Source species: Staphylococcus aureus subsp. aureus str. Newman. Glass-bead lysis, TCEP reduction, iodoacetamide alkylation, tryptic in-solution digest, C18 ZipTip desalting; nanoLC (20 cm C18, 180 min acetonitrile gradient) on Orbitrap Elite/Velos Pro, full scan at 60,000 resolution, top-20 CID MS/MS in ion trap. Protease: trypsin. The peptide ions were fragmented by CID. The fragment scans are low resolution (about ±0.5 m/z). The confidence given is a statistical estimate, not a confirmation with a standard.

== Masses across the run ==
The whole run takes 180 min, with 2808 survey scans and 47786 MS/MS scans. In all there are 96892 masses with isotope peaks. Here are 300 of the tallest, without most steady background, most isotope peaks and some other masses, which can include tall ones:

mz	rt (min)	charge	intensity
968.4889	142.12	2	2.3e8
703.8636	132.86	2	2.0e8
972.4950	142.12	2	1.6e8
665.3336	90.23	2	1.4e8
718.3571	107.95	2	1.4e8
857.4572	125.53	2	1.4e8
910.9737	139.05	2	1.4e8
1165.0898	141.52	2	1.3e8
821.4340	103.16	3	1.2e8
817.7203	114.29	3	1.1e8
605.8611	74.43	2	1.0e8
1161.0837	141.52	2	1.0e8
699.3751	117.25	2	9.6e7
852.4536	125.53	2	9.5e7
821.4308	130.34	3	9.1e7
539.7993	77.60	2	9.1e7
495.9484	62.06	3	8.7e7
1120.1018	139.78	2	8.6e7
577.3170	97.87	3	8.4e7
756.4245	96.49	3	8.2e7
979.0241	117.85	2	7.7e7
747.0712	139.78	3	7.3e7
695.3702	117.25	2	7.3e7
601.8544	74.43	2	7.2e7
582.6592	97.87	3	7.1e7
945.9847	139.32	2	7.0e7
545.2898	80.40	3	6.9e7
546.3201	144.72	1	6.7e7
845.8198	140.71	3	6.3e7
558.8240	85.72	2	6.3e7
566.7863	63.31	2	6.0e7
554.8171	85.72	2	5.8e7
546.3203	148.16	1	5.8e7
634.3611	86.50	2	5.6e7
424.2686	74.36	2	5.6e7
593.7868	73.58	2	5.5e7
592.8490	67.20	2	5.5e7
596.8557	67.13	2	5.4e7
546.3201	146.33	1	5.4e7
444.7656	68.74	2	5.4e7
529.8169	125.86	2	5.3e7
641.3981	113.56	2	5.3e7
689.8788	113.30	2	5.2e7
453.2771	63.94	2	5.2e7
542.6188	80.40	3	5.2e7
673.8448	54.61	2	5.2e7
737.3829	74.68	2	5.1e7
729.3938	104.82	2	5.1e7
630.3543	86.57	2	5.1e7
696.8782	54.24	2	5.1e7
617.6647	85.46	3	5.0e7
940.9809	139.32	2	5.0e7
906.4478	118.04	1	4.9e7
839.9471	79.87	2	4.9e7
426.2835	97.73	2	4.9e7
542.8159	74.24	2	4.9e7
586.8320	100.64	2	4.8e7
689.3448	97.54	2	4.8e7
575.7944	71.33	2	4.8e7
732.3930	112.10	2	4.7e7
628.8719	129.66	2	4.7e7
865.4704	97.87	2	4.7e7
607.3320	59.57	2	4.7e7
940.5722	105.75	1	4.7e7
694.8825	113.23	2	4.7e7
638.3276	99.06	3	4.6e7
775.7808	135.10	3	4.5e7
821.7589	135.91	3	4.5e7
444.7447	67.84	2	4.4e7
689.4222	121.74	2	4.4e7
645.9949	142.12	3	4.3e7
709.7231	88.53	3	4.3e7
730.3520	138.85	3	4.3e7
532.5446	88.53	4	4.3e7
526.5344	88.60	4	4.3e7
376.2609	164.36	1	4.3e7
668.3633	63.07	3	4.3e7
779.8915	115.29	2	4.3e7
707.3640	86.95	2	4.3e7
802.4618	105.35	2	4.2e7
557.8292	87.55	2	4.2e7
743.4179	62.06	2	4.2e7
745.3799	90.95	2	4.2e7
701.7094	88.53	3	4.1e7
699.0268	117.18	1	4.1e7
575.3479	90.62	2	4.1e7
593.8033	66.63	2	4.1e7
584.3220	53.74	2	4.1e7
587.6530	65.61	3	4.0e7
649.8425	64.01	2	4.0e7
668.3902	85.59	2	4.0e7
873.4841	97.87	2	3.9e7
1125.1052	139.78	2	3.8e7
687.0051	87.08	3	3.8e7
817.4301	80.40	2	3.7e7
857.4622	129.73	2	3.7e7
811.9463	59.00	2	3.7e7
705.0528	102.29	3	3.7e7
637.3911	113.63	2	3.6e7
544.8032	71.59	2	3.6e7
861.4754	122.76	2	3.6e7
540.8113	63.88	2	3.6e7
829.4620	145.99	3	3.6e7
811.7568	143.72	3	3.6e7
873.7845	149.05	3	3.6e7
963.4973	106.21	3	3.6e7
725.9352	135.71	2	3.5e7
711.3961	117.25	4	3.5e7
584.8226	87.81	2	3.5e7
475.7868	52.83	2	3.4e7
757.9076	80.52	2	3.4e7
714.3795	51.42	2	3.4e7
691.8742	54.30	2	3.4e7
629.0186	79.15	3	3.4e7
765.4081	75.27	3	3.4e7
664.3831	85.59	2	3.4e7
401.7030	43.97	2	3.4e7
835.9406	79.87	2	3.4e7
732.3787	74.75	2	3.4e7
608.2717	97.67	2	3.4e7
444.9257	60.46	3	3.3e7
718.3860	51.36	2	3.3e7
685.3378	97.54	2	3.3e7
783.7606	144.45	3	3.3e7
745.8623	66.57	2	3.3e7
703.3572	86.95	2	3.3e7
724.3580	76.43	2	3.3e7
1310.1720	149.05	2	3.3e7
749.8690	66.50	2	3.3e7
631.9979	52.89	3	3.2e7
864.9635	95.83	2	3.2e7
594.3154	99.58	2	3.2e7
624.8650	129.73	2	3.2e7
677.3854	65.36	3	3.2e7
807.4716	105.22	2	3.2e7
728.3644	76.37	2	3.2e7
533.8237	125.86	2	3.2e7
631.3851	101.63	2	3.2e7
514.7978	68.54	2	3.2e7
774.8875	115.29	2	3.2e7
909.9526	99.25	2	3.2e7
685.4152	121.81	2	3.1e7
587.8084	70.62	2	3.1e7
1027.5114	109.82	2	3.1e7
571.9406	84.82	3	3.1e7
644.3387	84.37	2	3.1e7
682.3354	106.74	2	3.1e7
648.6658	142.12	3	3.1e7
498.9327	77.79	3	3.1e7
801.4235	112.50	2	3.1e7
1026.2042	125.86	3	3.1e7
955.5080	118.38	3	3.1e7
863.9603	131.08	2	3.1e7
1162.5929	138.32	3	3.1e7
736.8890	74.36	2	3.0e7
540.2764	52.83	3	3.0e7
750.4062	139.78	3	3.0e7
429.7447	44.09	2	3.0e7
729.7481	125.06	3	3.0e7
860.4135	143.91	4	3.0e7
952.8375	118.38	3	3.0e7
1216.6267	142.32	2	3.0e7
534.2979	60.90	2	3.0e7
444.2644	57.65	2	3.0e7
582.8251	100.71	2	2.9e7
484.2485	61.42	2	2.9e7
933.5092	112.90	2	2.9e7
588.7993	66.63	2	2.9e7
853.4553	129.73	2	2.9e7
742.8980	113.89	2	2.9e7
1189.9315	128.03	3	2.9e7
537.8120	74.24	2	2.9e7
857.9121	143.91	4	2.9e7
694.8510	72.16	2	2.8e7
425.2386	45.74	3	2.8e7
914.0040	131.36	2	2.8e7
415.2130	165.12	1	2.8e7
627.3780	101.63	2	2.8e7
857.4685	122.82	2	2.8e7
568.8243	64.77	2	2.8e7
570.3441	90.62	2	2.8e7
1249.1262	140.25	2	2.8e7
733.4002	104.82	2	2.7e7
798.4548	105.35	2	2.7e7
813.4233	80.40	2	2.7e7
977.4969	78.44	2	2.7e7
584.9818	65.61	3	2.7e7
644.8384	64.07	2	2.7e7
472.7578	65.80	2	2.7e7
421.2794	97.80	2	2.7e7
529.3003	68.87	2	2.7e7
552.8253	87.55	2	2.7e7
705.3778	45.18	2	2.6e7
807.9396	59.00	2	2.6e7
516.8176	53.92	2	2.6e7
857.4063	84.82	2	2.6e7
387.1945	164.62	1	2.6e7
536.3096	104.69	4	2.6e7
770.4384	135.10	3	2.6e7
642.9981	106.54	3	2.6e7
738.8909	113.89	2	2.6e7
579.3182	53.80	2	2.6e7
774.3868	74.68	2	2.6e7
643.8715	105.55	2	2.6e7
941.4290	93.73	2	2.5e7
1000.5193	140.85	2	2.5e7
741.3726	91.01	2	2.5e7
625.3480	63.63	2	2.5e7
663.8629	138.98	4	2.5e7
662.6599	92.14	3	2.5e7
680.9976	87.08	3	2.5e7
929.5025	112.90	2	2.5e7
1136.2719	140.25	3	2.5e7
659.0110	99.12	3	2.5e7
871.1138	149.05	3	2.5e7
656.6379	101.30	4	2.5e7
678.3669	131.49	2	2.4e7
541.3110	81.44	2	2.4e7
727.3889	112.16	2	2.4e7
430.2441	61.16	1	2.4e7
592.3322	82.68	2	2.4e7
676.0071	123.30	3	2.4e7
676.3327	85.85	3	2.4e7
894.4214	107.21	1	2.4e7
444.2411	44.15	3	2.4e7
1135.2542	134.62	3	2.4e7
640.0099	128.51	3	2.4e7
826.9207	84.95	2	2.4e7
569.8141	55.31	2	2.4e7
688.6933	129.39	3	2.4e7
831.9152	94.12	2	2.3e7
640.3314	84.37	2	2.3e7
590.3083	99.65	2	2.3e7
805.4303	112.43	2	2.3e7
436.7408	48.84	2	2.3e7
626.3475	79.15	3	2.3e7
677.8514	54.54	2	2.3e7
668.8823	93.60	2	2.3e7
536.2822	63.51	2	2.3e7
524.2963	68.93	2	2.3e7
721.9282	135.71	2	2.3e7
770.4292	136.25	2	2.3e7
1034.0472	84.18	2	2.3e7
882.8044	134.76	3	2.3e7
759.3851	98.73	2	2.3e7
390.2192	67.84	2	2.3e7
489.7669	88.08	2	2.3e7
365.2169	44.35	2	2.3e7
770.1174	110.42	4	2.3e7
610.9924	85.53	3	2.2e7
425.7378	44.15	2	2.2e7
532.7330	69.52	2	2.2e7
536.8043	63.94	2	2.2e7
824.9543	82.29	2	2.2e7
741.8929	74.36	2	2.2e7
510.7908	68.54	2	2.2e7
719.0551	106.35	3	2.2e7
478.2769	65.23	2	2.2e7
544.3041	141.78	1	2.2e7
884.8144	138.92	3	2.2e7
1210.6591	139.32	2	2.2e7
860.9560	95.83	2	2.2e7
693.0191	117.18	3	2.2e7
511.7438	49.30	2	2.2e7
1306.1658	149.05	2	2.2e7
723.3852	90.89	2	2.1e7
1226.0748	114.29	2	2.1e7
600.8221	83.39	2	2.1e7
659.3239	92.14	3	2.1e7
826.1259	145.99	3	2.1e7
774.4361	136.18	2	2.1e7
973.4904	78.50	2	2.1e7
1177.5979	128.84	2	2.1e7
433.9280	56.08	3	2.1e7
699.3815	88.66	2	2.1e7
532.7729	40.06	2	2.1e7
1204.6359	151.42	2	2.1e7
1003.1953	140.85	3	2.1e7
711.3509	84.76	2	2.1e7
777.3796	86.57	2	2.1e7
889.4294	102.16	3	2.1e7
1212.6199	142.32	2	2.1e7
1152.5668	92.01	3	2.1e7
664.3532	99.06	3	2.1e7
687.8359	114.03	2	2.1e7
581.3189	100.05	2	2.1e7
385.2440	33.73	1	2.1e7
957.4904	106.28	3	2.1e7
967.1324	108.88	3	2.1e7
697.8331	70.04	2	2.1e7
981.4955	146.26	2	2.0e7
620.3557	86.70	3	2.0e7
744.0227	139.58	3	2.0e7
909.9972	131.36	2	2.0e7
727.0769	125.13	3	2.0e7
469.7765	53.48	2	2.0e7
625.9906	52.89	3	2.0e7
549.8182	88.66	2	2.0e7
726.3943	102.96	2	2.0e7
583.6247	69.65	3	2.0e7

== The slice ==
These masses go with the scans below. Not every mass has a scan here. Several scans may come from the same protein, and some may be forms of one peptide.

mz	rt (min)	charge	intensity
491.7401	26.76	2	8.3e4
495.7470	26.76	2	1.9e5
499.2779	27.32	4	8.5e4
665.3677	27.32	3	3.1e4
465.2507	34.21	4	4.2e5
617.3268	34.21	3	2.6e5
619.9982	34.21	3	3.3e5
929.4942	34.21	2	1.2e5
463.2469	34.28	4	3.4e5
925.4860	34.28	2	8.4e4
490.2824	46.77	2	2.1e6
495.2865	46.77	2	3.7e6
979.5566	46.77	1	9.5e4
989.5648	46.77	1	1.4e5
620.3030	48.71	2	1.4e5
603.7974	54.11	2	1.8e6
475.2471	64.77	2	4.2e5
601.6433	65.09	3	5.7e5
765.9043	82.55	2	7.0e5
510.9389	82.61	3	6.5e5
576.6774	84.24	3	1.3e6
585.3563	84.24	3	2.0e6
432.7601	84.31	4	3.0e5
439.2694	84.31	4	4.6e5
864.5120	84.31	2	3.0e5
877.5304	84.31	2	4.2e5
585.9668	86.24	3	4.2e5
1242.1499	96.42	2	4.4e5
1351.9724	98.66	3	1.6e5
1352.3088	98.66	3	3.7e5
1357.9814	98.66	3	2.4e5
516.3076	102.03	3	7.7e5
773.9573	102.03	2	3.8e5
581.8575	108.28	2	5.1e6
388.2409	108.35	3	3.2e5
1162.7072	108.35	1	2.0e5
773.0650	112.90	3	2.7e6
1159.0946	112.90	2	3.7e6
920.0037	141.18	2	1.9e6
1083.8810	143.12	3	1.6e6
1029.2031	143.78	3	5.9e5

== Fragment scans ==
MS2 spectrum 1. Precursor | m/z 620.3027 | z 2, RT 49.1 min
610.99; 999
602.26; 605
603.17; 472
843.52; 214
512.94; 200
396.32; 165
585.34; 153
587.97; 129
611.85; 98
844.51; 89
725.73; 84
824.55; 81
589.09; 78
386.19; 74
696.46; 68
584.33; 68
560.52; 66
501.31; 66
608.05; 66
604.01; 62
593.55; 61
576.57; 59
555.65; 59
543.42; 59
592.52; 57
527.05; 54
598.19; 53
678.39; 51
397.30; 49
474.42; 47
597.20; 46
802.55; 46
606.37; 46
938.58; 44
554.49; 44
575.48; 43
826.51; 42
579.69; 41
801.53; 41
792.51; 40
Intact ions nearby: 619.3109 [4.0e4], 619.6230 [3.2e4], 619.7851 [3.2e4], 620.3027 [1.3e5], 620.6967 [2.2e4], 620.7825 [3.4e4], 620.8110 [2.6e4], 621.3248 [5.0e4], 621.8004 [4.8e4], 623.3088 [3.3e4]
Peak assignments: no assignments
Call: none found

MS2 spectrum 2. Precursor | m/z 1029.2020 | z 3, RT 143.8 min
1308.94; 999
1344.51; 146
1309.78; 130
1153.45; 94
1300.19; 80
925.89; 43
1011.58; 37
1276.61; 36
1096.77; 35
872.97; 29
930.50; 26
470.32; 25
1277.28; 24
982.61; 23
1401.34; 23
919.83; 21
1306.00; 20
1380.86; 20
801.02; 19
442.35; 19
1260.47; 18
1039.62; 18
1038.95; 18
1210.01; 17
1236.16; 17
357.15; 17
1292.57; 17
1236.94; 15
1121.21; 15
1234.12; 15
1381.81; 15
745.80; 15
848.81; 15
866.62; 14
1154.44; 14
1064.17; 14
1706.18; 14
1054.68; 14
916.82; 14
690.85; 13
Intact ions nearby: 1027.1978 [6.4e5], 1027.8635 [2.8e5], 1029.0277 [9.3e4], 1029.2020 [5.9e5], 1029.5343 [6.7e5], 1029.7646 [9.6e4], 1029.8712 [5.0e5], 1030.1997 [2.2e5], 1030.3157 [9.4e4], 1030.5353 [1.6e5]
Peak assignments:
  925.89 y16(2+)
  982.61 y17(2+) +L
  1096.77 y19(2+) +DL
  1153.45 y20(2+) +L
  1308.94 y23(2+) +PTL
  872.97 y23(3+)
  1344.51 y24(2+) +A
  470.32 b5
Call: LGDLAPTLLDLLNVEQPEDM[Oxidation]TGESLIK[Label:13C(6)15N(2)]H
Match probability: 0.85
Competing matches: another sequence or form [0.15]
Protein: 2,3-bisphosphoglycerate-independent phosphoglycerate mutase (gpmI, P64269)

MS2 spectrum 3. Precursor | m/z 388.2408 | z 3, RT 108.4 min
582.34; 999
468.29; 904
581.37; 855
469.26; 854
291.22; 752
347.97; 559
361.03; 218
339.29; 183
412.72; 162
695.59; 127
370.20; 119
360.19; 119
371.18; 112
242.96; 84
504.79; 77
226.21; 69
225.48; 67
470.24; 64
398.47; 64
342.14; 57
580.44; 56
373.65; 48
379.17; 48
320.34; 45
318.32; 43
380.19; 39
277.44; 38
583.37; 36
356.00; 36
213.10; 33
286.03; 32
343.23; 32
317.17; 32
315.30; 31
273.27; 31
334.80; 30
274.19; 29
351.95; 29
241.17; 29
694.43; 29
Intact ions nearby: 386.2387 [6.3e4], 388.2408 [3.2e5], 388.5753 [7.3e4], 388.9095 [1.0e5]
Peak assignments:
  226.21 y2 +AK[Label:13C(6)15N(2)]
  339.29 y3 +L
  468.29 y4 +E
  581.37 y5 +L
  291.22 y5(2+)
  694.43 y6 +L
  347.97 y6(2+)
  582.34 b5
  695.59 b6 +L
  412.72 b7(2+) +E
  370.20 a3
  583.37 b5 M+1
Call: HLFALLELAK[Label:13C(6)15N(2)]
Match probability: 0.99
Protein: 2,3-bisphosphoglycerate-independent phosphoglycerate mutase (gpmI, P64269)

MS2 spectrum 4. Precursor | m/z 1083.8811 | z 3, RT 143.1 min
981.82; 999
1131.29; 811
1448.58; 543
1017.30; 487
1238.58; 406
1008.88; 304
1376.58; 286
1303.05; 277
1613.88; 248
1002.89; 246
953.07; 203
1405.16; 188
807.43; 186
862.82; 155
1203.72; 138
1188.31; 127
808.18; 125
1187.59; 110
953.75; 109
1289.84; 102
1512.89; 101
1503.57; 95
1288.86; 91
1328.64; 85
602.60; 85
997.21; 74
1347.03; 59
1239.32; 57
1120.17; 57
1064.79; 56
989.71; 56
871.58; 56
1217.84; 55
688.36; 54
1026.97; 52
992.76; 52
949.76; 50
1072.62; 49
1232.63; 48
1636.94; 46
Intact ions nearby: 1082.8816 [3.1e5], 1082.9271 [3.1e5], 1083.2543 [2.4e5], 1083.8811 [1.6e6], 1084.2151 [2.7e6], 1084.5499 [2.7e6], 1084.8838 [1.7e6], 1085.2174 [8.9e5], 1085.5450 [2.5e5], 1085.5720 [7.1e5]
Peak assignments:
  1203.72 y9
  602.60 y9(2+)
  1613.88 y13
  807.43 y13(2+)
  871.58 y14(2+) +Q
  953.07 y15(2+) +Y
  981.82 y16(2+) +G
  1017.30 y17(2+) +A
  1131.29 y19(2+) +VE
  1187.59 y20(2+) +L
  1238.58 y21(2+) +T
  1303.05 y22(2+) +E
  1376.58 y23(2+) +F
  1405.16 y24(2+) +G
  1448.58 y25(2+) +S
  1008.88 y26(3+) +Q
  989.71 b9
  1217.84 b11 +VE
  1288.86 b12 +A
  1636.94 b15 +GYQ
  1072.62 y18-18(2+)
  1503.57 y26-18(2+)
  1328.64 b13-17
Call: LIQSGFETLVEAGYQPELAYFEVLHEMK[Label:13C(6)15N(2)]
Match probability: 0.90
Protein: Ketol-acid reductoisomerase (NADP(+)) (ilvC, A6QIQ2)

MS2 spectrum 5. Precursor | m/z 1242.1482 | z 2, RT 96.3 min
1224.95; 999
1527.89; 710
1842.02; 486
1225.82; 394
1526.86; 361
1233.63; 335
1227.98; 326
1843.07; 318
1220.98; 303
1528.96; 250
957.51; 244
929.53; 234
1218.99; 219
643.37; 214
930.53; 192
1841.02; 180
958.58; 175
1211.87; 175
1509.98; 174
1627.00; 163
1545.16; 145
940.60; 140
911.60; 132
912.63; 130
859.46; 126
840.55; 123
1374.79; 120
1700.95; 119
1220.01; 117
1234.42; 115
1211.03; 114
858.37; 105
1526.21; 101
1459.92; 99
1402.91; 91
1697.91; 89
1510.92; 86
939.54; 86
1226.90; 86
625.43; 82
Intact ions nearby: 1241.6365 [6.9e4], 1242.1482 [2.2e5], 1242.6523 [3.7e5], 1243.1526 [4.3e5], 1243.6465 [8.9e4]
Peak assignments:
  1526.86 y15
  1841.02 y19
  643.37 b5
  858.37 b8 +GSA
  957.51 b9 +V
  625.43 b5-18
  840.55 b8-18
  939.54 b9-18
  940.60 b9-17
  929.53 a9
  1233.63 precursor-18(2+)
  958.58 b9 M+1
Call: R[Label:13C(6)15N(4)]TFVEGSAVPSLFGIQQGASGQAR[Label:13C(6)15N(4)]
Match probability: 0.60
Competing matches: another sequence or form [0.40]
Protein: Ketol-acid reductoisomerase (NADP(+)) (ilvC, A6QIQ2), if the peptide is right

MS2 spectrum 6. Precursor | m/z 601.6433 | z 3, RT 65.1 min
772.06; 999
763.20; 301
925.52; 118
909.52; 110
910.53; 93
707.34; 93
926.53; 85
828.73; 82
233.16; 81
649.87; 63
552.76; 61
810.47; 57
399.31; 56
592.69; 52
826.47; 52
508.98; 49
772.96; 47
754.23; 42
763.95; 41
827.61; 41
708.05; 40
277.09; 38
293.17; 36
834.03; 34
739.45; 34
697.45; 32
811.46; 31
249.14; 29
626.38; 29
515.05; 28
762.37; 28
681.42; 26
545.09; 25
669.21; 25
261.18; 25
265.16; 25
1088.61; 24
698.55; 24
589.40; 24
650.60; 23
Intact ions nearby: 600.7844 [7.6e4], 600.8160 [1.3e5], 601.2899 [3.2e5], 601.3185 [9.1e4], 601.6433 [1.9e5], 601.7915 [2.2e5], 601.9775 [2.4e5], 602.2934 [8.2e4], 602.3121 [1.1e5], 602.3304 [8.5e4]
Peak assignments:
  649.87 y10(2+)
  707.34 y11(2+) +D
  772.06 y12(2+) +E
  828.73 y13(2+) +I
  261.18 b2 +FI
  763.20 y12-18(2+)
  909.52 b8-17
  233.16 a2 or y3(2+)
Call: FIEDNK[Label:13C(6)15N(2)]NGFK[Label:13C(6)15N(2)]EFYK[Label:13C(6)15N(2)]
Match probability: 0.99
Protein: Ketol-acid reductoisomerase (NADP(+)) (ilvC, A6QIQ2)

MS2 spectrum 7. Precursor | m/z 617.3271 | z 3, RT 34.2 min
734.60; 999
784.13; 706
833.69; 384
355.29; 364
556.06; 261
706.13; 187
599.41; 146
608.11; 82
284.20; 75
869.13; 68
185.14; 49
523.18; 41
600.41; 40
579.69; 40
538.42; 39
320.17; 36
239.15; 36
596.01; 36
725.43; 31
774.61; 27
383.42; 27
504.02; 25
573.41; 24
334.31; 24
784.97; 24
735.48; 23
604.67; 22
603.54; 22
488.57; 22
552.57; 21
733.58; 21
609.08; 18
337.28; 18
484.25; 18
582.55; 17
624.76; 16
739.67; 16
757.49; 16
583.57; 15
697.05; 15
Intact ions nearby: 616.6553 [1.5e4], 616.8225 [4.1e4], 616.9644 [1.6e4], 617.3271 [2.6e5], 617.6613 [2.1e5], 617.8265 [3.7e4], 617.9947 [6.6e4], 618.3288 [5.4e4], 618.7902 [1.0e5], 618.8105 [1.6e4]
Peak assignments:
  573.41 y5
  488.57 y9(2+)
  552.57 y10(2+) +Q
  596.01 y11(2+) +S
  706.13 y13(2+) +YG
  734.60 y14(2+) +G
  784.13 y15(2+) +V
  833.69 y16(2+) +V
  556.06 y16(3+)
  869.13 y17(2+) +A
  185.14 b2 +IA
  284.20 b3 +V
  383.42 b4 +V
  603.54 b6 +GY
Call: IAVVGYGSQGHAHAQNLK
Match probability: 0.99
Protein: Ketol-acid reductoisomerase (NADP(+)) (ilvC, A6QIQ2)

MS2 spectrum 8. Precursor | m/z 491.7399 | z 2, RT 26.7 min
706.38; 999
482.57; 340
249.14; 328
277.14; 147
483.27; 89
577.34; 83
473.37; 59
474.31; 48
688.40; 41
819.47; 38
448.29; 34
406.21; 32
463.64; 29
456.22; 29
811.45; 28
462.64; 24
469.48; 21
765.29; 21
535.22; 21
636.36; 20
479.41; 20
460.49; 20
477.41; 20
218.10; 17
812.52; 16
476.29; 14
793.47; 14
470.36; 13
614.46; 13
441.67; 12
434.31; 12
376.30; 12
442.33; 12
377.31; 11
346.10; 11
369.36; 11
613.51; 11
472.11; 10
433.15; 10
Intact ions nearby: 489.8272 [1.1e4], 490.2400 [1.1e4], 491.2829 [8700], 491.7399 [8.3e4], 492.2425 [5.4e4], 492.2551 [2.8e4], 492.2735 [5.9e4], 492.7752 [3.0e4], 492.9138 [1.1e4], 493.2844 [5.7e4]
Peak assignments:
  448.29 y4
  577.34 y5 +E
  706.38 y6 +E
  819.47 y7 +I
  277.14 b2 +YI
  406.21 b3 +E
  535.22 b4 +E
  765.29 b6 +TE
  688.40 y6-18
  249.14 a2
  482.57 precursor-18(2+)
Call: YIEETEAK
Match probability: 0.99
Protein: 2,3-bisphosphoglycerate-independent phosphoglycerate mutase (gpmI, P64269)

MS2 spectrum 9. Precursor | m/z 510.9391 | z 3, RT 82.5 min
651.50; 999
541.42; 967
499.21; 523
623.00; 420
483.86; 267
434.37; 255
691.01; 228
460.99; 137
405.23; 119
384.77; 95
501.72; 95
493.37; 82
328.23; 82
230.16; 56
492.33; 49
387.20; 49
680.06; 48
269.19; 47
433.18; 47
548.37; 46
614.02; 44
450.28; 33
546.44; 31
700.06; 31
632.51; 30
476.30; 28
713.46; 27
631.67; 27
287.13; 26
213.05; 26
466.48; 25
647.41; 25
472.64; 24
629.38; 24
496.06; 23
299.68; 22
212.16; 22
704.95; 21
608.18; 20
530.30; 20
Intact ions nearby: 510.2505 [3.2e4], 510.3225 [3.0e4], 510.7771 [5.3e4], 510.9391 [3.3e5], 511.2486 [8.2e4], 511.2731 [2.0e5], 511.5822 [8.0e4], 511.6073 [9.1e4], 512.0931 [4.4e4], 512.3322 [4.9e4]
Peak assignments:
  328.23 y6(2+)
  384.77 y7(2+) +I
  434.37 y8(2+) +V
  483.86 y9(2+) +V
  541.42 y10(2+) +D
  623.00 y11(2+) +Y
  651.50 y12(2+) +G
  230.16 b2 +DN
  287.13 b3 +G
  450.28 b4 +Y
  212.16 b2-18
  213.05 b2-17
  269.19 b3-18
  433.18 b4-17
Call: DNGYDVVIGIRPGR
Match probability: 0.90
Competing matches: DNGYDVVIGLRPGR [0.05]
Protein: Ketol-acid reductoisomerase (NADP(+)) (ilvC, A6QIQ2)

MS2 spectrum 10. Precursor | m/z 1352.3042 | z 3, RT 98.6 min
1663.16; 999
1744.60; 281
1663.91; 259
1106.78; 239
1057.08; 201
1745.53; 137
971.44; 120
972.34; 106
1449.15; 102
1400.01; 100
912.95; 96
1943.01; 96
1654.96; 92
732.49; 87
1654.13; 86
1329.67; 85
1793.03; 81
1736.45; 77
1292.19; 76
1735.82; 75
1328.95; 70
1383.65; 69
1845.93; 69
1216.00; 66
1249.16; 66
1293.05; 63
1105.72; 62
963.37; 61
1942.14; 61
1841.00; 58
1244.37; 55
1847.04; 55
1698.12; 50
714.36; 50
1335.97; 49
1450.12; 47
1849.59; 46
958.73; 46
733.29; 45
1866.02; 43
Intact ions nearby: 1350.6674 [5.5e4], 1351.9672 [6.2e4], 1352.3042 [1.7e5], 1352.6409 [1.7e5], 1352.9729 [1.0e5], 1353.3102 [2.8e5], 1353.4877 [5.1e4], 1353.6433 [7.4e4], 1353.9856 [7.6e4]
Peak assignments:
  1400.01 y14
  1942.14 y19
  971.44 y19(2+)
  732.49 b5
  1328.95 b24(2+)
  714.36 b5-18
  1449.15 y29(2+) or b27-18(2+)
Call: YYNKYPTTQIEASGLDVGLPEGQMGNSEVGHMN[Deamidated]IGAGR
Match probability: 0.30
Competing matches: YYNKYPTTQIEASGLDVGLPEGQMGN[Deamidated]SEVGHMNIGAGR [0.15]; another sequence or form [0.55]
Protein: 2,3-bisphosphoglycerate-independent phosphoglycerate mutase (gpmI, P64269), if the peptide is right

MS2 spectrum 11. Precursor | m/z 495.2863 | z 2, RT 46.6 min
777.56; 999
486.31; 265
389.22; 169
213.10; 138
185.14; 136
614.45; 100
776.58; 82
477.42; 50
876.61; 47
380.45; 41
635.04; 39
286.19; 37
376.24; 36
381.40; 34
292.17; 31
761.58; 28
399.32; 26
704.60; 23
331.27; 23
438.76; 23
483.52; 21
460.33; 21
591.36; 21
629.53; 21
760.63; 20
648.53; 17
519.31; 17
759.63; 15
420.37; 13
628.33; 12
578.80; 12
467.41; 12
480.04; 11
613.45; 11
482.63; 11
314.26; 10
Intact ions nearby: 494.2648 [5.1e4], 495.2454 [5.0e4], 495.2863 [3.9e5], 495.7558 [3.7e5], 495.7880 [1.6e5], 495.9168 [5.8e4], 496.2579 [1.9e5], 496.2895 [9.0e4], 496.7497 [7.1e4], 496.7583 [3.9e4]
Peak assignments:
  185.14 y1 +R[Label:13C(6)15N(4)]
  286.19 y2 +T
  399.32 y3 +L
  614.45 y5 +QS
  777.56 y6 +Y
  389.22 y6(2+)
  876.61 y7 +V
  438.76 y7(2+)
  213.10 b2 +IV
  376.24 b3 +Y
  591.36 b5 +QS
  704.60 b6 +L
Call: IVYQSLTR[Label:13C(6)15N(4)]
Match probability: 0.99
Protein: 2,3-bisphosphoglycerate-independent phosphoglycerate mutase (gpmI, P64269)

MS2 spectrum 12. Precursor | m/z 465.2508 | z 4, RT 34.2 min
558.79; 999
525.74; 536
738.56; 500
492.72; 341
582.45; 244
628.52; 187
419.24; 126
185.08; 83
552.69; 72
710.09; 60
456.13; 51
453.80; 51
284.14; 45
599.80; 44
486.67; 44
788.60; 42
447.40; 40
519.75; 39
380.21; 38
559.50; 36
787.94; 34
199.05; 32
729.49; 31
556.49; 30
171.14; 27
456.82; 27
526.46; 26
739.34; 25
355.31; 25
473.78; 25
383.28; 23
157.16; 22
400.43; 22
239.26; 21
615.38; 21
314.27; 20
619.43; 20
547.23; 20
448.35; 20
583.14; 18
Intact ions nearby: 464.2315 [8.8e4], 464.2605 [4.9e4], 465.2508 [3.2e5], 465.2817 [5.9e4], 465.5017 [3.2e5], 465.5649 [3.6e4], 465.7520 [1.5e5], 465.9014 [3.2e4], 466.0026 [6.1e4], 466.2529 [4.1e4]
Compared with scan 7, this peptide measures about 8.01 Da heavier. Recurring here: scan 7's b2, b3 and b4. Shifted by that mass, divided by the ion's charge: scan 7's y10(2+) to 556.49, y11(2+) to 599.80, y13(2+) to 710.09, y14(2+) to 738.56, y15(2+) to 787.94.
Peak assignments:
  556.49 y10(2+)
  599.80 y11(2+) +S
  628.52 y12(2+) +G
  419.24 y12(3+)
  710.09 y13(2+) +Y
  738.56 y14(2+) +G
  787.94 y15(2+) +V
  525.74 y15(3+)
  558.79 y16(3+) +V
  582.45 y17(3+) +A
  185.08 b2 +IA
  284.14 b3 +V
  383.28 b4 +V
  157.16 a2
  492.72 y9(2+) or y14(3+)
Call: IAVVGYGSQGHAHAQNLK[Label:13C(6)15N(2)]
Match probability: 0.99
Protein: Ketol-acid reductoisomerase (NADP(+)) (ilvC, A6QIQ2)

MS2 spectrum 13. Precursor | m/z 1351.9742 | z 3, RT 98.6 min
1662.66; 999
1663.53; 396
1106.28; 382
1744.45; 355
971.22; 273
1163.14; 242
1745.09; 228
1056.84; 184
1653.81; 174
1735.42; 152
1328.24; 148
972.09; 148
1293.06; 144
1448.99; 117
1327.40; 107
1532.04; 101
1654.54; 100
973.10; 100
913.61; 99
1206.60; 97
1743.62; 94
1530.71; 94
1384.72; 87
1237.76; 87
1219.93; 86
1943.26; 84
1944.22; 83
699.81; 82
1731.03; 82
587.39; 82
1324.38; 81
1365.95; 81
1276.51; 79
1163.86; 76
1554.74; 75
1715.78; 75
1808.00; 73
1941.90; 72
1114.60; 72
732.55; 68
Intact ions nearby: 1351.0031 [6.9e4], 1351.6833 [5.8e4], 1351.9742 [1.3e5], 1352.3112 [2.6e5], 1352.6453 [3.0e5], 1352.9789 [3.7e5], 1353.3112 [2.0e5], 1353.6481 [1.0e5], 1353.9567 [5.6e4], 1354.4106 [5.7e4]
Peak assignments:
  587.39 y6
  699.81 y14(2+)
  971.22 y19(2+)
  1163.14 y23(2+)
  1219.93 y24(2+) +L
  1327.40 y27(2+) +ASG
  1743.62 y34(2+)
  732.55 b5
  1106.28 b20(2+)
  1384.72 b11-17
Call: YYNKYPTTQIEASGLDVGLPEGQMGNSEVGHMNIGAGR
Match probability: 0.90
Protein: 2,3-bisphosphoglycerate-independent phosphoglycerate mutase (gpmI, P64269)

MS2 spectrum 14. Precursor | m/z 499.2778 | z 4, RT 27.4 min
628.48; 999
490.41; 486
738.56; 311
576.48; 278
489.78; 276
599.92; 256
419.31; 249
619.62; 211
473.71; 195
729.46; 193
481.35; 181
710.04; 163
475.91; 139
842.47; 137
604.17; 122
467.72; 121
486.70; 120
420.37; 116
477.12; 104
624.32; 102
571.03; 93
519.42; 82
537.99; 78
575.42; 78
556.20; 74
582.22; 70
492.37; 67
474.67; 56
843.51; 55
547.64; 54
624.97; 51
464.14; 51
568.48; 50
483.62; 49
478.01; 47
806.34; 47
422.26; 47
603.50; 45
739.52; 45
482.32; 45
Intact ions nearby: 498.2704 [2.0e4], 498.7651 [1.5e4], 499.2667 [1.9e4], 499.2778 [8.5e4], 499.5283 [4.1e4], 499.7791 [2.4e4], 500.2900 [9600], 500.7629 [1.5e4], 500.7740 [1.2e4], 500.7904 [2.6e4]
Relative to scan 12, the neutral mass is about 136.11 Da heavier. Shared peaks include that scan's y11(2+), y12(2+), y13(2+) and y14(2+). Shifted by that mass: that scan's b4 to 519.42 (b5 here).
Peak assignments:
  599.92 y11(2+)
  628.48 y12(2+) +G
  710.04 y13(2+) +Y
  738.56 y14(2+) +G
  519.42 b5
  576.48 b6 +G
  603.50 b12(2+)
Call: K[Label:13C(6)15N(2)]IAVVGYGSQGHAHAQNLK[Label:13C(6)15N(2)]
Match probability: 0.99
Protein: Ketol-acid reductoisomerase (NADP(+)) (ilvC, A6QIQ2)

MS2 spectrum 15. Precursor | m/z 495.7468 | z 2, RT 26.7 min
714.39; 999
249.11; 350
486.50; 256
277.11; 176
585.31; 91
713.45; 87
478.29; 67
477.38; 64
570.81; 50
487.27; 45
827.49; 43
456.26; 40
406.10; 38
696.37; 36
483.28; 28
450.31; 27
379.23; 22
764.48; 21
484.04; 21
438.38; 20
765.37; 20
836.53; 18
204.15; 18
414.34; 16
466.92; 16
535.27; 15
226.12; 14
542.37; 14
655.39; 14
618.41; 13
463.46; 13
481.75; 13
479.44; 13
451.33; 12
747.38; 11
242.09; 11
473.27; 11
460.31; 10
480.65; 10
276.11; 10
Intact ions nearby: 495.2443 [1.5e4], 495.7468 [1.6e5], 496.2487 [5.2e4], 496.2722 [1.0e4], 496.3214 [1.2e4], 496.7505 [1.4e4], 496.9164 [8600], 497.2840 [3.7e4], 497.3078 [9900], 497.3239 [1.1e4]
Against scan 8, the neutral mass is about 8.01 Da heavier. Recurring here: scan 8's b2, b3, b4 and b6. Moved by the same mass: scan 8's y4 to 456.26, y5 to 585.31, y6 to 714.39, y7 to 827.49.
Peak assignments:
  456.26 y4
  585.31 y5 +E
  714.39 y6 +E
  827.49 y7 +I
  277.11 b2 +YI
  406.10 b3 +E
  535.27 b4 +E
  765.37 b6 +TE
  438.38 y4-18
  696.37 y6-18
  249.11 a2
  486.50 precursor-18(2+)
Call: YIEETEAK[Label:13C(6)15N(2)]
Match probability: 0.99
Protein: 2,3-bisphosphoglycerate-independent phosphoglycerate mutase (gpmI, P64269)

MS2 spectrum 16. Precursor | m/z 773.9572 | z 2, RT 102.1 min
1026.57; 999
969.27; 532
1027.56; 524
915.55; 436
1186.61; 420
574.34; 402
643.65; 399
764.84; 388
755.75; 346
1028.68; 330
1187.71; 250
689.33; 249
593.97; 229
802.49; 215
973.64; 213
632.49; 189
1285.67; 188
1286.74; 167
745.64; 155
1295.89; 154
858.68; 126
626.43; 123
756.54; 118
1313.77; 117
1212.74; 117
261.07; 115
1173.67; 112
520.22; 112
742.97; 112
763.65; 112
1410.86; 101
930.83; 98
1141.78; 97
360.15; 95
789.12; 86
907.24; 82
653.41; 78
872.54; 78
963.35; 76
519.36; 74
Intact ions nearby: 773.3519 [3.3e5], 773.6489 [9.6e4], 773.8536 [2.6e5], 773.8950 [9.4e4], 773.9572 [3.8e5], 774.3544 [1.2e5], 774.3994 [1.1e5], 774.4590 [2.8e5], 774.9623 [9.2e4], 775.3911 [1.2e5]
Peak assignments:
  574.34 y5
  689.33 y6 +D
  802.49 y7 +L
  915.55 y8 +I
  1141.78 y10 +LI
  1212.74 y11 +A
  1313.77 y12 +T
  1410.86 y13 +P
  519.36 b5
  632.49 b6 +I
  745.64 b7 +I
  858.68 b8 +L
  973.64 b9 +D
  764.84 precursor-18(2+)
Call: K[Label:13C(6)15N(2)]PTALIILDGFANR[Label:13C(6)15N(4)]
Match probability: 0.99
Protein: 2,3-bisphosphoglycerate-independent phosphoglycerate mutase (gpmI, P64269)

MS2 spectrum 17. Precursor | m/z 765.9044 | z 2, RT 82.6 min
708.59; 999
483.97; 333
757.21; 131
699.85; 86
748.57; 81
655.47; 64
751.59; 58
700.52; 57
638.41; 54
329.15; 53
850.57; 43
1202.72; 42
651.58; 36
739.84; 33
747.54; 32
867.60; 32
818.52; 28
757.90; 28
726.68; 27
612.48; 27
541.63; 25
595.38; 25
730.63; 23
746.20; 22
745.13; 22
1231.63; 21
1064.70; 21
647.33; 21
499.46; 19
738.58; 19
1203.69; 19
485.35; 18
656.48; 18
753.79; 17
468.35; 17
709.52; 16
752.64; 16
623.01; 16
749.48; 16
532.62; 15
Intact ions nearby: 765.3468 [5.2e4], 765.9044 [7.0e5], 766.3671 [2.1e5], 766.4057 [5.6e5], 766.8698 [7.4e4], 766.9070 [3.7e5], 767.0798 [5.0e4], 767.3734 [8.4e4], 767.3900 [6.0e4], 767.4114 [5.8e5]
Same neutral mass as scan 9, at another charge and at about the same time. Recurring here: that scan's y9(2+), y10(2+) and y12(2+).
Peak assignments:
  329.15 y3 +PGR
  485.35 y4 +R
  655.47 y6 +GI
  867.60 y8 +VI
  483.97 y9(2+) +V
  541.63 y10(2+) +D
  651.58 y12(2+) +GY
  708.59 y13(2+) +N
  1202.72 b11
  638.41 y6-17
  751.59 y7-17
  850.57 y8-17
  1064.70 y10-17
  647.33 b6-17
  746.20 b7-17
  699.85 y13-18(2+) or y13-17(2+)
  757.21 precursor-18(2+)
  656.48 y6 M+1
  752.64 y7-17 M+1
  1203.69 b11 M+1
Call: DNGYDVVIGIRPGR
Match probability: 0.90
Competing matches: DNGYDVVIGLRPGR [0.05]
Protein: Ketol-acid reductoisomerase (NADP(+)) (ilvC, A6QIQ2)

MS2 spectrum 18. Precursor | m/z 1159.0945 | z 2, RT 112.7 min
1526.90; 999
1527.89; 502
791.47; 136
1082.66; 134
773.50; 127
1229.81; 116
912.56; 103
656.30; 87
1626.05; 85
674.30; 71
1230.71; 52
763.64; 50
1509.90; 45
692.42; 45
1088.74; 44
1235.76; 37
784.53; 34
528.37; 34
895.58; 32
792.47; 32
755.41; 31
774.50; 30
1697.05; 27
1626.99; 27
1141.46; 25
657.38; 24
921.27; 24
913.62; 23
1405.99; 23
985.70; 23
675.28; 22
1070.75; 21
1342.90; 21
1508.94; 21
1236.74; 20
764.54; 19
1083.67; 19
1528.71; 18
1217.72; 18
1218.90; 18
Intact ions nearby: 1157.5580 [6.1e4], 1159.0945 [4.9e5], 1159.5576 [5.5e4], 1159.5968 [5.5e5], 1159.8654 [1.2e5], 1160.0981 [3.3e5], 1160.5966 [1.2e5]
Peak assignments:
  528.37 y5
  656.30 y7 +GA
  784.53 y8 +Q
  912.56 y9 +Q
  1082.66 y11 +GI
  1229.81 y12 +F
  1342.90 y13 +L
  1526.90 y15 +PS
  1626.05 y16 +V
  1697.05 y17 +A
  921.27 y19(2+) +GS
  985.70 y20(2+) +E
  692.42 b7
  791.47 b8 +V
  1088.74 b11 +PSL
  1235.76 b12 +F
  1405.99 b14 +GI
  895.58 y9-17
  1508.94 y15-18
  1509.90 y15-17
  674.30 b7-18
  773.50 b8-18
  1070.75 b11-18
  1217.72 b12-18
  763.64 a8
  657.38 y7 M+1
  675.28 b7-18 M+1
  792.47 b8 M+1
  913.62 y9 M+1
  1083.67 y11 M+1
  1230.71 y12 M+1
  1236.74 b12 M+1
  1527.89 y15 M+1
  1626.99 y16 M+1
Call: TFVEGSAVPSLFGIQQGASGQAR[Label:13C(6)15N(4)]
Match probability: 0.99
Protein: Ketol-acid reductoisomerase (NADP(+)) (ilvC, A6QIQ2)

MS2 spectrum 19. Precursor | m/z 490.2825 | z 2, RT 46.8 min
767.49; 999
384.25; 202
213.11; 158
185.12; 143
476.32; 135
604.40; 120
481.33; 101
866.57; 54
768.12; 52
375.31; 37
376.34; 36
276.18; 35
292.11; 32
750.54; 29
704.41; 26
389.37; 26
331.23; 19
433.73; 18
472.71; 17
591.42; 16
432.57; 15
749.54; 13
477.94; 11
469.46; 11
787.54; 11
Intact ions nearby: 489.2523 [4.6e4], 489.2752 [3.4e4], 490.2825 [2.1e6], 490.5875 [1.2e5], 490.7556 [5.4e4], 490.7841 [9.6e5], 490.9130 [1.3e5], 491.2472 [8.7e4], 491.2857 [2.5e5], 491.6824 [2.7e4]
Relative to scan 11, this peptide measures about 10.01 Da lighter. Recurring here: scan 11's b2, b3, b5 and b6. Moved by the same mass, divided by the ion's charge: scan 11's y2 to 276.18, y3 to 389.37, y5 to 604.40, y6 to 767.49, y6(2+) to 384.25.
Peak assignments:
  276.18 y2 +TR
  389.37 y3 +L
  476.32 y4 +S
  604.40 y5 +Q
  767.49 y6 +Y
  384.25 y6(2+)
  866.57 y7 +V
  213.11 b2 +IV
  376.34 b3 +Y
  591.42 b5 +QS
  704.41 b6 +L
  750.54 y6-17
  375.31 y6-18(2+)
  787.54 b7-18
  185.12 a2
  481.33 precursor-18(2+)
Call: IVYQSLTR
Match probability: 0.99
Protein: 2,3-bisphosphoglycerate-independent phosphoglycerate mutase (gpmI, P64269)

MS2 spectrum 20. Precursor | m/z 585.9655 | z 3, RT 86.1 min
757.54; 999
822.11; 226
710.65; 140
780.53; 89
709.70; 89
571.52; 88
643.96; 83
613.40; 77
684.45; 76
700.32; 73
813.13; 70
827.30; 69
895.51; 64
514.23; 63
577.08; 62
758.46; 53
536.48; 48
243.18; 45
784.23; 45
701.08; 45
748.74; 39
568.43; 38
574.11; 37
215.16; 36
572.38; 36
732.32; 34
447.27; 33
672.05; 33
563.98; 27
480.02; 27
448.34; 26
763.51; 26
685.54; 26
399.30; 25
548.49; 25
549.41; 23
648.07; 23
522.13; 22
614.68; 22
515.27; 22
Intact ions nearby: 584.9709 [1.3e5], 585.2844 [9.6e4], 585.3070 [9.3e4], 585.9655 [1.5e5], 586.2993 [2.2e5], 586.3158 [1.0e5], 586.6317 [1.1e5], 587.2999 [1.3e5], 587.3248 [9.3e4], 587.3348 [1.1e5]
Peak assignments:
  763.51 y6
  563.98 y9(2+) +SLY
  643.96 y10(2+) +C[Carbamidomethyl]
  757.54 y12(2+) +NL
  822.11 y13(2+) +E
  243.18 b2 +LE
  215.16 a2
Call: LENLC[Carbamidomethyl]SLYDIDK[Label:13C(6)15N(2)]EK[Label:13C(6)15N(2)]
Match probability: 0.99
Protein: Phage exonuclease (NWMN_1922, A0A0H3K9M8)

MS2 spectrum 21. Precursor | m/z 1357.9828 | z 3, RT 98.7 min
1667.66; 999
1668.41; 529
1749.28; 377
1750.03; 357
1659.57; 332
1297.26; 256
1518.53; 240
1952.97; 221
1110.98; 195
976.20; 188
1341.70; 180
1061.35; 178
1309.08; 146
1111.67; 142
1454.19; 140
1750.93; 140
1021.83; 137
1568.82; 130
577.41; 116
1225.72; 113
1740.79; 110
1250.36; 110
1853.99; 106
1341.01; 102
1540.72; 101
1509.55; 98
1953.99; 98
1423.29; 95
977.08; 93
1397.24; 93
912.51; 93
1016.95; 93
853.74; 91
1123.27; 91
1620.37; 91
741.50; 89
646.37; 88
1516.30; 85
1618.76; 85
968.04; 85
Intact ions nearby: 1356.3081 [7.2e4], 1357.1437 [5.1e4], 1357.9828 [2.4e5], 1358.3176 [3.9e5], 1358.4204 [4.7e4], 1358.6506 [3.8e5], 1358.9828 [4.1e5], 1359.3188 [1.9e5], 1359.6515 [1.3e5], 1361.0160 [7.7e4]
Peak assignments:
  1021.83 y10
  1853.99 y18
  976.20 y19(2+) +P
  1061.35 y21(2+) +GL
  1110.98 y22(2+) +V
  1618.76 y32(2+)
  1111.67 y33(3+) +P
  577.41 b4
Call: YYNK[Label:13C(6)15N(2)]YPTTQIEASGLDVGLPEGQMGNSEVGHMNIGAGR[Label:13C(6)15N(4)]
Match probability: 0.60
Competing matches: another sequence or form [0.40]
Protein: 2,3-bisphosphoglycerate-independent phosphoglycerate mutase (gpmI, P64269), if the peptide is right

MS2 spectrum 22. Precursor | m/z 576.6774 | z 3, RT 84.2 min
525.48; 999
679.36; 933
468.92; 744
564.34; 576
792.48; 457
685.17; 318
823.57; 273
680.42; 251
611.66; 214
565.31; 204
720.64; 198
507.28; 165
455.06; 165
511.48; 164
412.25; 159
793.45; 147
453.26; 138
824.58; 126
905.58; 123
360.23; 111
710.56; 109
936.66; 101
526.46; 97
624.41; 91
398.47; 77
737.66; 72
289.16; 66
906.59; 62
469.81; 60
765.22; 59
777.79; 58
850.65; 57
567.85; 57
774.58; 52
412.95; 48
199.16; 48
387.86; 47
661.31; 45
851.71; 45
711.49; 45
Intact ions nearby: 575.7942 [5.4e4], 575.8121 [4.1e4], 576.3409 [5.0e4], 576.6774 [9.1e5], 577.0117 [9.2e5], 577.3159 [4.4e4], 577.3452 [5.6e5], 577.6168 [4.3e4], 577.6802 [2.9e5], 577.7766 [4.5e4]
Peak assignments:
  289.16 y2 +NR
  360.23 y3 +A
  507.28 y4 +F
  564.34 y5 +G
  679.36 y6 +D
  792.48 y7 +L
  905.58 y8 +I
  453.26 y8(2+)
  765.22 y14(2+)
  710.56 b7
  823.57 b8 +I
  412.25 b8(2+)
  936.66 b9 +I
  468.92 b9(2+)
  525.48 b10(2+) +L
  611.66 b12(2+) +DG
  685.17 b13(2+) +F
  720.64 b14(2+) +A
  777.79 b15(2+) +N
  661.31 y6-18
  565.31 y5 M+1
  680.42 y6 M+1
  793.45 y7 M+1
  824.58 b8 M+1
  906.59 y8 M+1
Call: AKKPTALIILDGFANR
Match probability: 0.99
Protein: 2,3-bisphosphoglycerate-independent phosphoglycerate mutase (gpmI, P64269)

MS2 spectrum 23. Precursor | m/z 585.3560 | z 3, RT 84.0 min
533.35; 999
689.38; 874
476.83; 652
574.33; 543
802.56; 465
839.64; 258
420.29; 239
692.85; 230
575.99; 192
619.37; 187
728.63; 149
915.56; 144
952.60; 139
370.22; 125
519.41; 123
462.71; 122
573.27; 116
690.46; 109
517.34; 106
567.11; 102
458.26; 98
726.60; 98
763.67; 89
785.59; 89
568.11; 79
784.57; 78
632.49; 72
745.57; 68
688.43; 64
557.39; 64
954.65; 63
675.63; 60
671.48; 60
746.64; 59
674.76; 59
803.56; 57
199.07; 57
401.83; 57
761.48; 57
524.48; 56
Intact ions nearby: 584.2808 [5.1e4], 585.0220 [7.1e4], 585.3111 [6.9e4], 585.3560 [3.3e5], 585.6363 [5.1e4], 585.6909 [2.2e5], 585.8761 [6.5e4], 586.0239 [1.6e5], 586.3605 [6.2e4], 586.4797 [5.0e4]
Compared with scan 16, this peptide measures about 207.15 Da heavier. The peaks in common include that scan's y5, y6, y7 and y8. Moved by the same mass: scan 16's b5 to 726.60 (b7 here), b6 to 839.64 (b8 here), b7 to 952.60 (b9 here).
Peak assignments:
  370.22 y3 +ANR[Label:13C(6)15N(4)]
  517.34 y4 +F
  574.33 y5 +G
  689.38 y6 +D
  802.56 y7 +L
  401.83 y7(2+)
  915.56 y8 +I
  458.26 y8(2+)
  726.60 b7
  839.64 b8 +I
  420.29 b8(2+)
  952.60 b9 +I
  476.83 b9(2+)
  533.35 b10(2+) +L
  619.37 b12(2+) +DG
  692.85 b13(2+) +F
  462.71 b13(3+)
  728.63 b14(2+) +A
  785.59 b15(2+) +N
  557.39 y5-17
  671.48 y6-18
  784.57 y7-18
  690.46 y6 M+1
  803.56 y7 M+1
Call: AK[Label:13C(6)15N(2)]K[Label:13C(6)15N(2)]PTALIILDGFANR[Label:13C(6)15N(4)]
Match probability: 0.99
Protein: 2,3-bisphosphoglycerate-independent phosphoglycerate mutase (gpmI, P64269)

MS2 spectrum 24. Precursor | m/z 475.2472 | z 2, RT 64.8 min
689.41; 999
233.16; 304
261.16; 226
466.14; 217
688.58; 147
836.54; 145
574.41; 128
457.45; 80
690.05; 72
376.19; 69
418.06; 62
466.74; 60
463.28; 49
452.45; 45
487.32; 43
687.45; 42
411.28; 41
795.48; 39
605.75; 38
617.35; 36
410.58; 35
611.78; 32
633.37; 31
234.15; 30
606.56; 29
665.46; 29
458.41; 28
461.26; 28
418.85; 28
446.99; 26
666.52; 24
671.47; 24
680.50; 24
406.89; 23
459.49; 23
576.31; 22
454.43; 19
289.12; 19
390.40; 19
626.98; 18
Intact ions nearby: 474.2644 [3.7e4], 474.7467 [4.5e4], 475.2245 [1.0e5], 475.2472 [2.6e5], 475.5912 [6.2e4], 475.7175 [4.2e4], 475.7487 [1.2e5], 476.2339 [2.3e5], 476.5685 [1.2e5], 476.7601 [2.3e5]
Peak assignments:
  487.32 y4
  574.41 y5 +S
  689.41 y6 +D
  836.54 y7 +F
  261.16 b2 +LF
  376.19 b3 +D
  463.28 b4 +S
  795.48 b7 +GFQ
  671.47 y6-18
  233.16 a2
  466.14 precursor-18(2+)
Call: LFDSGFQK[Label:13C(6)15N(2)]
Match probability: 0.99
Protein: Phage exonuclease (NWMN_1922, A0A0H3K9M8)

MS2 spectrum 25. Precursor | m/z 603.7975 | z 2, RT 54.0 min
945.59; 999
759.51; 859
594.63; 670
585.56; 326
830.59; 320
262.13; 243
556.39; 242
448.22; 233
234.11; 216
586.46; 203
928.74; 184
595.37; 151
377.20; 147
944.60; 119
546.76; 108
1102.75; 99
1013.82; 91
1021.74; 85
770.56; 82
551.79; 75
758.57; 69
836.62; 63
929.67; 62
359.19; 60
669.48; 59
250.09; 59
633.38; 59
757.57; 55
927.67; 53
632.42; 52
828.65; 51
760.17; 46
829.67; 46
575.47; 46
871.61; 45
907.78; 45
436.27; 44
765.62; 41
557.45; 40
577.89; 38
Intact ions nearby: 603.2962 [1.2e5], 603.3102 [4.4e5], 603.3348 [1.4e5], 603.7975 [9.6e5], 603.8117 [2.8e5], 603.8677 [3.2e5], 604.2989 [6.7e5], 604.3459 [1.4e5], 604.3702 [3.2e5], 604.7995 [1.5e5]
Peak assignments:
  759.51 y7
  830.59 y8 +A
  945.59 y9 +D
  546.76 y10(2+) +F
  262.13 b2 +NF
  377.20 b3 +D
  448.22 b4 +A
  927.67 y9-18
  359.19 b3-18
  234.11 a2
  594.63 precursor-18(2+)
Call: NFDAPTYATAK[Label:13C(6)15N(2)]
Match probability: 0.80
Competing matches: another sequence or form [0.20]
Protein: 2,3-bisphosphoglycerate-independent phosphoglycerate mutase (gpmI, P64269), if the peptide is right

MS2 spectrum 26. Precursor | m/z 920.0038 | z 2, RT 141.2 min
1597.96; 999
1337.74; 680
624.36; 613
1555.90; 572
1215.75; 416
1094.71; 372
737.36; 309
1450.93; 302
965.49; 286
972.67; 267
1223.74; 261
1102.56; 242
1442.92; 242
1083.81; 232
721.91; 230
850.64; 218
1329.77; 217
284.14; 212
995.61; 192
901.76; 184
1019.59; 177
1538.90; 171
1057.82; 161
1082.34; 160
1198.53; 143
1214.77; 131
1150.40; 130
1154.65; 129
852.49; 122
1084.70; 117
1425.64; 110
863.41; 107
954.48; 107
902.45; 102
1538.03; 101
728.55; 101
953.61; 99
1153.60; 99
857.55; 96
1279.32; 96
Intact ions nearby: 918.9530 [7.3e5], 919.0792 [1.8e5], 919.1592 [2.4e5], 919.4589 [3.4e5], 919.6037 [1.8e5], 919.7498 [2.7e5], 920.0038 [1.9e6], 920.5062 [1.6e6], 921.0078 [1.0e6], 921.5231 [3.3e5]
Peak assignments:
  284.14 y2 +K[Label:13C(6)15N(2)]E
  624.36 y5 +NLI
  737.36 y6 +I
  850.64 y7 +L
  1094.71 y9 +ED
  1223.74 y10 +E
  1337.74 y11 +N
  1450.93 y12 +L
  1597.96 y13 +F
  863.41 y14(2+) +Q
  1102.56 b9
  1215.75 b10 +I
  1329.77 b11 +N
  1442.92 b12 +L
  1555.90 b13 +I
  728.55 b6-17
  857.55 b7-17
  1538.90 b13-17
Call: IQFLNEEDLINLIK[Label:13C(6)15N(2)]E
Match probability: 0.99
Protein: Phage exonuclease (NWMN_1922, A0A0H3K9M8)

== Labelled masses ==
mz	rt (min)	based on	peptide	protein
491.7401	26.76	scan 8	YIEETEAK	gpmI
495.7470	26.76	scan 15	YIEETEAK[Label:13C(6)15N(2)]	gpmI
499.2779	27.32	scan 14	K[Label:13C(6)15N(2)]IAVVGYGSQGHAHAQNLK[Label:13C(6)15N(2)]	ilvC
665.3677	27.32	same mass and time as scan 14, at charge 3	K[Label:13C(6)15N(2)]IAVVGYGSQGHAHAQNLK[Label:13C(6)15N(2)]	ilvC
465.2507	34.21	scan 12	IAVVGYGSQGHAHAQNLK[Label:13C(6)15N(2)]	ilvC
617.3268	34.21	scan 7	IAVVGYGSQGHAHAQNLK	ilvC
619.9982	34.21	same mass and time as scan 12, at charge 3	IAVVGYGSQGHAHAQNLK[Label:13C(6)15N(2)]	ilvC
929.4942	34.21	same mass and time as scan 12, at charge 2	IAVVGYGSQGHAHAQNLK[Label:13C(6)15N(2)]	ilvC
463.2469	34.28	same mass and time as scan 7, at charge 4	IAVVGYGSQGHAHAQNLK	ilvC
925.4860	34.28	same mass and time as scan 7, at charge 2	IAVVGYGSQGHAHAQNLK	ilvC
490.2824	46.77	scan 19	IVYQSLTR	gpmI
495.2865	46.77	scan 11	IVYQSLTR[Label:13C(6)15N(4)]	gpmI
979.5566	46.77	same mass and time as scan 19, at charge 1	IVYQSLTR	gpmI
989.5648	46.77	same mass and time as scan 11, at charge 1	IVYQSLTR[Label:13C(6)15N(4)]	gpmI
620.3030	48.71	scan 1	no label	-
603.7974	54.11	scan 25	NFDAPTYATAK[Label:13C(6)15N(2)] (uncertain)	gpmI, if the peptide is right
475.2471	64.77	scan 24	LFDSGFQK[Label:13C(6)15N(2)]	Phage exonuclease (A0A0H3K9M8)
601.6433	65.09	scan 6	FIEDNK[Label:13C(6)15N(2)]NGFK[Label:13C(6)15N(2)]EFYK[Label:13C(6)15N(2)]	ilvC
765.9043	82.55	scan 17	DNGYDVVIGIRPGR	ilvC
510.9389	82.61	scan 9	DNGYDVVIGIRPGR	ilvC
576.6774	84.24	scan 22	AKKPTALIILDGFANR	gpmI
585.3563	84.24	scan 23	AK[Label:13C(6)15N(2)]K[Label:13C(6)15N(2)]PTALIILDGFANR[Label:13C(6)15N(4)]	gpmI
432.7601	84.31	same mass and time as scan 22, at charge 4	AKKPTALIILDGFANR	gpmI
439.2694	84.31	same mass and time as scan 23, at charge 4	AK[Label:13C(6)15N(2)]K[Label:13C(6)15N(2)]PTALIILDGFANR[Label:13C(6)15N(4)]	gpmI
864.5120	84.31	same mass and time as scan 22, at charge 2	AKKPTALIILDGFANR	gpmI
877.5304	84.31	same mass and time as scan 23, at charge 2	AK[Label:13C(6)15N(2)]K[Label:13C(6)15N(2)]PTALIILDGFANR[Label:13C(6)15N(4)]	gpmI
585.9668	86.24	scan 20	LENLC[Carbamidomethyl]SLYDIDK[Label:13C(6)15N(2)]EK[Label:13C(6)15N(2)]	Phage exonuclease (A0A0H3K9M8)
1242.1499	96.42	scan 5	R[Label:13C(6)15N(4)]TFVEGSAVPSLFGIQQGASGQAR[Label:13C(6)15N(4)] (uncertain)	ilvC, if the peptide is right
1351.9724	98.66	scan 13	YYNKYPTTQIEASGLDVGLPEGQMGNSEVGHMNIGAGR	gpmI
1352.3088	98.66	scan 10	YYNKYPTTQIEASGLDVGLPEGQMGNSEVGHMN[Deamidated]IGAGR (only a guess)	gpmI, if the peptide is right
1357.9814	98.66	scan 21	YYNK[Label:13C(6)15N(2)]YPTTQIEASGLDVGLPEGQMGNSEVGHMNIGAGR[Label:13C(6)15N(4)] (uncertain)	gpmI, if the peptide is right
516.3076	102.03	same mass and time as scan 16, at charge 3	K[Label:13C(6)15N(2)]PTALIILDGFANR[Label:13C(6)15N(4)]	gpmI
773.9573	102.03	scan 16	K[Label:13C(6)15N(2)]PTALIILDGFANR[Label:13C(6)15N(4)]	gpmI
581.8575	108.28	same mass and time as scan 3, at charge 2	HLFALLELAK[Label:13C(6)15N(2)]	gpmI
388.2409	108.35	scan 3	HLFALLELAK[Label:13C(6)15N(2)]	gpmI
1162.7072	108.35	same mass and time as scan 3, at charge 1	HLFALLELAK[Label:13C(6)15N(2)]	gpmI
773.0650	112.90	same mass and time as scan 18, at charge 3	TFVEGSAVPSLFGIQQGASGQAR[Label:13C(6)15N(4)]	ilvC
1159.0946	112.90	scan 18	TFVEGSAVPSLFGIQQGASGQAR[Label:13C(6)15N(4)]	ilvC
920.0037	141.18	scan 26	IQFLNEEDLINLIK[Label:13C(6)15N(2)]E	Phage exonuclease (A0A0H3K9M8)
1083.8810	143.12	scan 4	LIQSGFETLVEAGYQPELAYFEVLHEMK[Label:13C(6)15N(2)]	ilvC
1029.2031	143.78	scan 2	LGDLAPTLLDLLNVEQPEDM[Oxidation]TGESLIK[Label:13C(6)15N(2)]H	gpmI

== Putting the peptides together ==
- Scans 2, 3, 8, 11, 13, 15, 16, 19, 22 and 23: 7 peptides of 2,3-bisphosphoglycerate-independent phosphoglycerate mutase (gpmI, P64269). These scans cover residues 2-17, 36-81, 128-137, 163-170 and 478-505 of its 505 residues. Scans 10, 21 and 25 may belong here too.
- Scans 4, 6, 7, 9, 12, 14, 17 and 18: 6 peptides of Ketol-acid reductoisomerase (NADP(+)) (ilvC, A6QIQ2). These scans cover residues 19-51, 139-161, 205-232 and 290-303 of its 334 residues. Scan 5 may belong here too.
- Scans 20, 24 and 26: 3 peptides of Phage exonuclease (NWMN_1922, A0A0H3K9M8). These scans cover residues 133-146, 197-204 and 296-310 of its 310 residues.